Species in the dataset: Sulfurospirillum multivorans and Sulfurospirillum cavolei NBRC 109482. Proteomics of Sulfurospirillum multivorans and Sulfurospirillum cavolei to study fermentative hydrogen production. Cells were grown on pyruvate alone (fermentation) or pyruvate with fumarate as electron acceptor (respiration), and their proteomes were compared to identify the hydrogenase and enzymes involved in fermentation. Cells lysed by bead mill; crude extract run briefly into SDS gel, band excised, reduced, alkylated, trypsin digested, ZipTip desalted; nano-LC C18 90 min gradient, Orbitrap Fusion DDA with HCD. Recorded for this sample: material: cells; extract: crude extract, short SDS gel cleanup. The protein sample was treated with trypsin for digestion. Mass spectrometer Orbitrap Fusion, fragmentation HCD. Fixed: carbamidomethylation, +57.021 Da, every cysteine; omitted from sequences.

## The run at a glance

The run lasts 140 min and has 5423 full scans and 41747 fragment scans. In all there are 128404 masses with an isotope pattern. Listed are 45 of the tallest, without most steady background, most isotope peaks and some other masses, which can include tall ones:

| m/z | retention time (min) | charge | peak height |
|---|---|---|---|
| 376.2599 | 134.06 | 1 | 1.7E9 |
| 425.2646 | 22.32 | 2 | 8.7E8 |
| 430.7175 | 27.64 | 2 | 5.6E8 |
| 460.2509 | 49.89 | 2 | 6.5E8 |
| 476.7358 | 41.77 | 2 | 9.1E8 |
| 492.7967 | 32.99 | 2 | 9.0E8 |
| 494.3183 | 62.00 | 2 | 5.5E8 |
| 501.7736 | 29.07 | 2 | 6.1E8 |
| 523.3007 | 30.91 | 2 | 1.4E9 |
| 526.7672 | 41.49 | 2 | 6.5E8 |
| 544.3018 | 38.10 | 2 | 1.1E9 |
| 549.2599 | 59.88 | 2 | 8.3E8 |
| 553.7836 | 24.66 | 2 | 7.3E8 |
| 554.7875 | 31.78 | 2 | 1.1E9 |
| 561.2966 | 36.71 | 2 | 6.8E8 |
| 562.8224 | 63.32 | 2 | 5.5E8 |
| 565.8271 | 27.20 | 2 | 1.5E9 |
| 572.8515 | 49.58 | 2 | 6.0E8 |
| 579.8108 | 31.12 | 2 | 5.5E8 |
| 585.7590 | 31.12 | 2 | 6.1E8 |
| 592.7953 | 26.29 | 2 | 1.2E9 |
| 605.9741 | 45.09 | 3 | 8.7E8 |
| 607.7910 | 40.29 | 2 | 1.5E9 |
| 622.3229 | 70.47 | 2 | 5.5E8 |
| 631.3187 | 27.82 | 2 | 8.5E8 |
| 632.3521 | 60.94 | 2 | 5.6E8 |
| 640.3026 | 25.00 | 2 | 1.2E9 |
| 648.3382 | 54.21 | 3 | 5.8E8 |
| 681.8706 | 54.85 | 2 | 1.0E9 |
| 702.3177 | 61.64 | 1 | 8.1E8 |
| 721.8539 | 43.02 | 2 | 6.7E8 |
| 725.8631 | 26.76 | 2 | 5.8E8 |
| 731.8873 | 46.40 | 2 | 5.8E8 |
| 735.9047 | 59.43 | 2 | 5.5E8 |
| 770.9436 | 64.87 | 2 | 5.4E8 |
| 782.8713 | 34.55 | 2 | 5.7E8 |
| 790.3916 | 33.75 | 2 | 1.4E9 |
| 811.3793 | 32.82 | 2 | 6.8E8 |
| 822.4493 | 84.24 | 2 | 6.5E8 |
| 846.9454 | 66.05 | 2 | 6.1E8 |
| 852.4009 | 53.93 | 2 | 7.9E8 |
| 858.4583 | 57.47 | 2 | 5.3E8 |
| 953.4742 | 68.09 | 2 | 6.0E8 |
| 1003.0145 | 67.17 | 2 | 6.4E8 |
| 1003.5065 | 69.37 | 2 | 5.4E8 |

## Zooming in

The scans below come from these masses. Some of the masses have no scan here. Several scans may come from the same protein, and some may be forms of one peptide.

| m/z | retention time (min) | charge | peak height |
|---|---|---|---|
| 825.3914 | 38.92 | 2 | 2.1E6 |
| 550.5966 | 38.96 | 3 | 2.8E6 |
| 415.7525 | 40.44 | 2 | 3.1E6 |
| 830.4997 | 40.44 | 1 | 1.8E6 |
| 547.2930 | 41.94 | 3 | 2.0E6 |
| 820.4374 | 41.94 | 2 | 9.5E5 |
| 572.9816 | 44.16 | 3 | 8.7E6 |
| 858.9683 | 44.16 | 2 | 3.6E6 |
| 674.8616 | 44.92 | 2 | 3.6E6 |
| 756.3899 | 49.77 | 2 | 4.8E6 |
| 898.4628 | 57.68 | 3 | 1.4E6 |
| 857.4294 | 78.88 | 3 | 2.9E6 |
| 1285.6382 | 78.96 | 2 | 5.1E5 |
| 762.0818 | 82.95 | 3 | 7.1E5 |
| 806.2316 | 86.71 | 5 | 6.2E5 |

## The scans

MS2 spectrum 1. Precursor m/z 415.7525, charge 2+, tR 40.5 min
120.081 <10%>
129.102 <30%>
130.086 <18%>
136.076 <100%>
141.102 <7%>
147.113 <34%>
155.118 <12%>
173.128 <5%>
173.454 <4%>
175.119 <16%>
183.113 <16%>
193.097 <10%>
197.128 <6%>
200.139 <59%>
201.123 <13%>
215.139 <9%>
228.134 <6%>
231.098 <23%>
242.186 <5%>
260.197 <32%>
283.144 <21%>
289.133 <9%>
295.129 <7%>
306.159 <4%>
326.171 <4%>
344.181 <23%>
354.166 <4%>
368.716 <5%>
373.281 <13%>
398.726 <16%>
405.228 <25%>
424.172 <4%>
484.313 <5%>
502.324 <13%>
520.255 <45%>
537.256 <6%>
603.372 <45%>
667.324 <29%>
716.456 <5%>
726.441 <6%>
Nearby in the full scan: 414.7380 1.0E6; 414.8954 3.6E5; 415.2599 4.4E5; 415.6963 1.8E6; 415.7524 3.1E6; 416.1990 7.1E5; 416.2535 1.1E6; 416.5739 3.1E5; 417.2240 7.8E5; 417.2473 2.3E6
Fragment matches: y1-H2O 129.102, y1-NH3 130.086, y1 147.113, a2 200.139, b2 228.134, y2-H2O 242.186, y2 260.197, internal-LTE-H2O 326.171, internal-LTE 344.181, y3 373.281, y4-H2O 484.313, y4 502.324, y5 603.372, y6 716.456
Top candidate: NLTEILK
Probability correct: 99%
From: Diguanylate cyclase (SMUL_2369, A0AA86E073)

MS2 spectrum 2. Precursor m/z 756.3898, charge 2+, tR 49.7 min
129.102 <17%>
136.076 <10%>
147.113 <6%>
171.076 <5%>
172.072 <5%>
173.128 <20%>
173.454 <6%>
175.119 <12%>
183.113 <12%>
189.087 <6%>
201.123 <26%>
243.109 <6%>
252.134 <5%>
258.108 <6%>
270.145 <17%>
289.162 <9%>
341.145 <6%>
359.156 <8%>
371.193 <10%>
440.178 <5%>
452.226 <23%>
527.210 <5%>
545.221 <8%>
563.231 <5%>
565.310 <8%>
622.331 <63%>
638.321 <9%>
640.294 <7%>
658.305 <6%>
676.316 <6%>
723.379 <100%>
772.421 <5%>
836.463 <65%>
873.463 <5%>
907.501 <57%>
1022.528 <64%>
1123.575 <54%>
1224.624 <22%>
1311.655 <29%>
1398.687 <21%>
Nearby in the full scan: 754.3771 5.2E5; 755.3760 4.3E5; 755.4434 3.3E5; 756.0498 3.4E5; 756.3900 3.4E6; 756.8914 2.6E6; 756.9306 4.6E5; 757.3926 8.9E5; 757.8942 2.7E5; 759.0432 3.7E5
Fragment matches: immonium Y 136.076, internal-ST-H2O 171.076, a2 173.128, y1 175.119, b2-H2O 183.113, internal-ST 189.087, b2 201.123, b3-H2O 270.145, y2 289.162, b4-H2O 371.193, y3 452.226, y4 565.310, y5 622.331, b7-H2O 658.305, b7 676.316, y6 723.379, y7 836.463, y8 907.501, y9 1022.528, y10 1123.575, y11 1224.624, y12 1311.655, y13 1398.687
Top candidate: ISSTTDALTGLYNR
Probability correct: 99%
From: Diguanylate cyclase (SMUL_2369, A0AA86E073)

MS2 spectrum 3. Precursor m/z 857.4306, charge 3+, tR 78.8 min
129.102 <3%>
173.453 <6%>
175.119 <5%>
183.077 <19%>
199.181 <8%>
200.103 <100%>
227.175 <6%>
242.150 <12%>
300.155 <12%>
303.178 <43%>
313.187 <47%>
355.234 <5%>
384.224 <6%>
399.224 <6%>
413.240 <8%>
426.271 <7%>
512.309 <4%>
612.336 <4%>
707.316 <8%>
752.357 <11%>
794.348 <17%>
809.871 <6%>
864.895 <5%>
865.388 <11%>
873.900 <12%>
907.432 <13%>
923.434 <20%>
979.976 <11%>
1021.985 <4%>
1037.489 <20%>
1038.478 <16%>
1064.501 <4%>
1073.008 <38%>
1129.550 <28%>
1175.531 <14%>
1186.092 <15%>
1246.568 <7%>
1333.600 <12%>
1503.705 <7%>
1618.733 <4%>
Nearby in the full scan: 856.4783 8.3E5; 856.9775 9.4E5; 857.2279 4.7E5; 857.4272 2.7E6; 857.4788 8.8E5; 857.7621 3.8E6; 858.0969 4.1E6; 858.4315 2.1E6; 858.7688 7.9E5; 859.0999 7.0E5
Fragment matches: y1 175.119, b2-NH3 183.077, internal-II-CO 199.181, b2 200.103, internal-II 227.175, internal-QI 242.150, internal-IAD 300.155, y2 303.178, b3 313.187, internal-QII 355.234, internal-ADLV 399.224, internal-IIAD 413.240, b4 426.271, b6 612.336, y6 707.316, y14^2+ 752.357, y7 794.348, y15^2+ 809.871, y16-H2O^2+ 864.895, y16-NH3^2+ 865.388, y16^2+ 873.900, y8 907.432, y17^2+ 923.434, y18^2+ 979.976, y19^2+ 1037.489, y9 1038.478, y20-NH3^2+ 1064.501, y20^2+ 1073.008, y21^2+ 1129.550, y10 1175.531, y22^2+ 1186.092, y11 1246.568, y12 1333.600, y14 1503.705, y15 1618.733
Top candidate: AQIIADLVQDGLSAHMLSGTMDQR
Probability correct: 99%
From: Diguanylate cyclase (SMUL_2369, A0AA86E073)

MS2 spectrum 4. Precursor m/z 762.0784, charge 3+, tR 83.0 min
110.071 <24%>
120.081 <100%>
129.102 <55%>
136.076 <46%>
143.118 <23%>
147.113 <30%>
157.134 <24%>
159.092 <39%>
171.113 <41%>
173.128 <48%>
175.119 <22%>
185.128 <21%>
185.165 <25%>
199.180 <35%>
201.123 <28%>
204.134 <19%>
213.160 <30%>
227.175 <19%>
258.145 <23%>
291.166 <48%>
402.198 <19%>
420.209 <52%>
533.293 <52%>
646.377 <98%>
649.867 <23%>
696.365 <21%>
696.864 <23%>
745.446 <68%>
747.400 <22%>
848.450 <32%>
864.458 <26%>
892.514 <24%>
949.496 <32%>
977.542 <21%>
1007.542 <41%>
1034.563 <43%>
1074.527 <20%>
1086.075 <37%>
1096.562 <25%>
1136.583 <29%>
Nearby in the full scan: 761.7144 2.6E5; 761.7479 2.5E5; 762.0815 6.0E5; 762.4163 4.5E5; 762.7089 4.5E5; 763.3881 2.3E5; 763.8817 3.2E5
Fragment matches: immonium H 110.071, immonium F 120.081, y1-H2O 129.102, a2 143.118, y1 147.113, b2 171.113, internal-SI-CO 173.128, internal-VL-CO 185.165, internal-IL-CO 199.180, internal-SI 201.123, y2 204.134, internal-VL 213.160, internal-IL 227.175, b3 258.145, y3 291.166, y4-H2O 402.198, y4 420.209, y5 533.293, y6 646.377, b13^2+ 696.365, b13^2+ isotope 696.864, y7 745.446, b8 864.458, y8 892.514, b9 977.542, y9 1007.542, b10 1034.563, y10 1136.583
Top candidate: IGSILQHDLGLEDFVLIESGK selected as M+1
Probability correct: 99%
From: Diguanylate cyclase (SMUL_2369, A0AA86E073)

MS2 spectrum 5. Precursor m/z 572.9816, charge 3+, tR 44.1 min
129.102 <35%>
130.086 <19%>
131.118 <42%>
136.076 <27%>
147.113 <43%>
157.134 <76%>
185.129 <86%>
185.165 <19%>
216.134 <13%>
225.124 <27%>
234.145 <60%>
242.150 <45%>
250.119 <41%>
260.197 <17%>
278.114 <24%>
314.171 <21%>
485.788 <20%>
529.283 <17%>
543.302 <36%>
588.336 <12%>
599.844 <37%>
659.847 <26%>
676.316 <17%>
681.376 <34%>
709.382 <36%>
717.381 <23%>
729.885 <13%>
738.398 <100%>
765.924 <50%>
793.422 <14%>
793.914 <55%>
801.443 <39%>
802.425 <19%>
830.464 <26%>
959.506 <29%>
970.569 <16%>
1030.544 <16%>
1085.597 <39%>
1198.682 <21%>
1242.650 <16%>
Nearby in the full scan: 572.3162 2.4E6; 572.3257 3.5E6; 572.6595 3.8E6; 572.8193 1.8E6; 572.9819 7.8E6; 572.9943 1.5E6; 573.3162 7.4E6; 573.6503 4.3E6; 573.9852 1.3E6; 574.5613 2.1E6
Fragment matches: y1-H2O 129.102, y1-NH3 130.086, immonium Y 136.076, y1 147.113, y2-H2O 216.134, b2-NH3 225.124, y2 234.145, b2 242.150, internal-NY-CO 250.119, internal-NY 278.114, y9^2+ 485.788, y10^2+ 543.302, y11^2+ 599.844, y12^2+ 681.376, y13-NH3^2+ 729.885, y13^2+ 738.398, y14-H2O^2+ 793.422, y14-NH3^2+ 793.914, y14^2+ 802.425, y9 970.569, y10 1085.597, y11 1198.682
Top candidate: IQNYIDAARPELVSK
Probability correct: 99%
From: Diguanylate cyclase (SMUL_2369, A0AA86E073)

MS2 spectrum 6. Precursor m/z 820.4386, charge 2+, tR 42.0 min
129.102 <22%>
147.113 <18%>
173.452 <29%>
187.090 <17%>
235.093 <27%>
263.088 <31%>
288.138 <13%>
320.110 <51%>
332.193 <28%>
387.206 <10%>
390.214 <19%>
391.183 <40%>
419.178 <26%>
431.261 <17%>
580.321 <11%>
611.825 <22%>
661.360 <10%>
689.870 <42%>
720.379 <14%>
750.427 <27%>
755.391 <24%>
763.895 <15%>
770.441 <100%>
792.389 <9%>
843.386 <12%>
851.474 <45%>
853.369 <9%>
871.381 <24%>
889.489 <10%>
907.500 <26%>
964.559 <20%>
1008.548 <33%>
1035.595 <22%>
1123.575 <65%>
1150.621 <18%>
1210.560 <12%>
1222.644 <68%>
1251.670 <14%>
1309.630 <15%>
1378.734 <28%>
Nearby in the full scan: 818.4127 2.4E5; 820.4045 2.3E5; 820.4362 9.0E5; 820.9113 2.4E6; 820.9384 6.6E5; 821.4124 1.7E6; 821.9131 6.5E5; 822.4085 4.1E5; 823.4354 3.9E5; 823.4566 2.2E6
Compared with scan 2, this peptide measures about 128.10 Da heavier. Shifted by that mass: that scan's y3 to 580.321 (y4 here), y5 to 750.427 (y6 here), y6 to 851.474 (y7 here), y7 to 964.559 (y8 here), y8 to 1035.595 (y9 here).
Fragment matches: y1-H2O 129.102, y1 147.113, y4 580.321, y13^2+ 720.379, y6 750.427, y14^2+ 763.895, y7 851.474, y8 964.559, y9 1035.595, y10 1150.621, y11 1251.670
Top candidate: ISSTTDALTGLYNRK
Probability correct: 99%
From: Diguanylate cyclase (SMUL_2369, A0AA86E073)
Apparently also in the isolation window: MMGVVDTHPEIVGQK [z=2] - b2 263.088, b3 320.110, y3 332.193, b4 419.178, y4 431.261, y7 770.441, b8 871.381, y8 907.500, y9 1008.548, y10 1123.575, b11 1210.560, y11 1222.644, b12 1309.630, y13 1378.734

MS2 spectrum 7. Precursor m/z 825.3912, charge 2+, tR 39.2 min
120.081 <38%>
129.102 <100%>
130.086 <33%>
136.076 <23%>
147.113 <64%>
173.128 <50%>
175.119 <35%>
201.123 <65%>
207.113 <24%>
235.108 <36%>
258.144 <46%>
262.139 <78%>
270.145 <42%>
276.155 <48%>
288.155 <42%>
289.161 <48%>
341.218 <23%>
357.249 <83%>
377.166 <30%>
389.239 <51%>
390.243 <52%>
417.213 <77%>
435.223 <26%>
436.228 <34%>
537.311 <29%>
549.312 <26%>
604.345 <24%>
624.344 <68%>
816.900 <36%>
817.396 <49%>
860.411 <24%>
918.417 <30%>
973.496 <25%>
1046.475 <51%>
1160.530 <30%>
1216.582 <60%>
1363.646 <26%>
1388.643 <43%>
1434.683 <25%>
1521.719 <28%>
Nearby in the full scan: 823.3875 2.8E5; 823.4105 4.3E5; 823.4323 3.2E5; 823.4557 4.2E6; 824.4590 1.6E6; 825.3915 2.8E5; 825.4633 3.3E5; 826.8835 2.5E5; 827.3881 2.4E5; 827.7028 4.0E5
Fragment matches: immonium F 120.081, y1-H2O 129.102, y1-NH3 130.086, y1 147.113, y2 262.139, y3 377.166, b10 1160.530, b12 1388.643
Top candidate: GFNNEVVRDEIDDK
Probability correct: 90%
From: Diguanylate cyclase (SMUL_2369, A0AA86E073)

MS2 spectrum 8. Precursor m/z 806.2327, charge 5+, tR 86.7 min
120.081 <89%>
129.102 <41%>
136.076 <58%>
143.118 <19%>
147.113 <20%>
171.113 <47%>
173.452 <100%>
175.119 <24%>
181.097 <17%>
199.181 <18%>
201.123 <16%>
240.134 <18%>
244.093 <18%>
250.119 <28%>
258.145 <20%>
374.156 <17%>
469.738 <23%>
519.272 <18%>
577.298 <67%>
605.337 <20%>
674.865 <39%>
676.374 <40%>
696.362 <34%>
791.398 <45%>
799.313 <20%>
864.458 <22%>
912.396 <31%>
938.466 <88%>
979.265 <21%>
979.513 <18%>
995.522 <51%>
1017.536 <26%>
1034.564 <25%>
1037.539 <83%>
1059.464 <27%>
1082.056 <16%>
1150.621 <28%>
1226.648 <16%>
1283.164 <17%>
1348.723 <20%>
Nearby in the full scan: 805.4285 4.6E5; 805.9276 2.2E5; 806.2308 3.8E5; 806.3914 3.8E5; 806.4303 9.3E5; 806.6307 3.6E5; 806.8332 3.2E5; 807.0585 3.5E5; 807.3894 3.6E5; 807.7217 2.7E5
Fragment matches: immonium F 120.081, a2 143.118, b2 171.113, y1 175.119, internal-SI 201.123, b3-H2O 240.134, b3 258.145, y8^2+ 469.738, y9^2+ 519.272, y5 605.337, y12^2+ 674.865, y6 676.374, b13^2+ 696.362, y7 791.398, b8 864.458, y8 938.466, y19^2+ 1017.536, b10 1034.564, y9 1037.539, y20^2+ 1082.056, y10 1150.621, y12 1348.723
Top candidate: IGSILQHDLGLEDFVLIESGKDAINPTIVFDASSQKR selected as M+1
Probability correct: 90%
From: Diguanylate cyclase (SMUL_2369, A0AA86E073)

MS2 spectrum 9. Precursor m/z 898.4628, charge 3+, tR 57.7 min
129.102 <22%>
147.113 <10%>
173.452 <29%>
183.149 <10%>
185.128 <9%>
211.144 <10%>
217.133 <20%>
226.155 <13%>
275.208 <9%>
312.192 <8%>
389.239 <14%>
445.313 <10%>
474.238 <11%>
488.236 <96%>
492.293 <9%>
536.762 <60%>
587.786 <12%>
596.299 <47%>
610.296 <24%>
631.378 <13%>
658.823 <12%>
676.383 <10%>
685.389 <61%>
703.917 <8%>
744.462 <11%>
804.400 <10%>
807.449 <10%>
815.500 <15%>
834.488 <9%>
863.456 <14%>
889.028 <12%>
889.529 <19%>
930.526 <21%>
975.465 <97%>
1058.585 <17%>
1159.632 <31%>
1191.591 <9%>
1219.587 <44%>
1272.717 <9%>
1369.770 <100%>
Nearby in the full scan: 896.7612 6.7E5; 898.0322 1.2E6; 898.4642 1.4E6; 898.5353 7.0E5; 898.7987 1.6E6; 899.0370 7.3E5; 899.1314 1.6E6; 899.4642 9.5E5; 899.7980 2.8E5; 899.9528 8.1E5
Fragment matches: y1-H2O 129.102, y1 147.113, y3 389.239, y8^2+ 536.762
Top candidate: ISSTTDALTGLYNRKYLDEYIEK
Probability correct: 50%
From: Diguanylate cyclase (SMUL_2369, A0AA86E073), if the peptide is right

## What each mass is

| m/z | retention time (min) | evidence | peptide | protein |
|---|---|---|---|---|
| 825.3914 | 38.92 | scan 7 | GFNNEVVRDEIDDK | Diguanylate cyclase (A0AA86E073) |
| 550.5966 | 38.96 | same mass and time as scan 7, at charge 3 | GFNNEVVRDEIDDK | Diguanylate cyclase (A0AA86E073) |
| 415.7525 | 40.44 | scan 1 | NLTEILK | Diguanylate cyclase (A0AA86E073) |
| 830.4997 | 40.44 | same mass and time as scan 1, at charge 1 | NLTEILK | Diguanylate cyclase (A0AA86E073) |
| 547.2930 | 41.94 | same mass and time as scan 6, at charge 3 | ISSTTDALTGLYNRK | Diguanylate cyclase (A0AA86E073) |
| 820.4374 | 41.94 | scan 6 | ISSTTDALTGLYNRK | Diguanylate cyclase (A0AA86E073) |
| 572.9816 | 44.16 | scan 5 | IQNYIDAARPELVSK | Diguanylate cyclase (A0AA86E073) |
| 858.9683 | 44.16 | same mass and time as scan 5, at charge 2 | IQNYIDAARPELVSK | Diguanylate cyclase (A0AA86E073) |
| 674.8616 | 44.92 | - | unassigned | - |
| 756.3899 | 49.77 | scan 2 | ISSTTDALTGLYNR | Diguanylate cyclase (A0AA86E073) |
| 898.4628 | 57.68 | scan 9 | ISSTTDALTGLYNRKYLDEYIEK (uncertain) | Diguanylate cyclase (A0AA86E073), if the peptide is right |
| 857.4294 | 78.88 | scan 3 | AQIIADLVQDGLSAHMLSGTMDQR | Diguanylate cyclase (A0AA86E073) |
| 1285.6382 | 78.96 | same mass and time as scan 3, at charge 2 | AQIIADLVQDGLSAHMLSGTMDQR | Diguanylate cyclase (A0AA86E073) |
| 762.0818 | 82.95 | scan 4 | IGSILQHDLGLEDFVLIESGK selected as M+1 | Diguanylate cyclase (A0AA86E073) |
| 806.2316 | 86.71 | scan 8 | IGSILQHDLGLEDFVLIESGKDAINPTIVFDASSQKR selected as M+1 | Diguanylate cyclase (A0AA86E073) |

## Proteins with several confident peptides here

- Scans 1, 2, 3, 4, 5, 6, 7 and 8: 8 peptides of Diguanylate cyclase (SMUL_2369, A0AA86E073). These scans cover residues 40-63, 94-107, 305-341 and 409-445 of its 609 residues. Scan 9 may belong here too.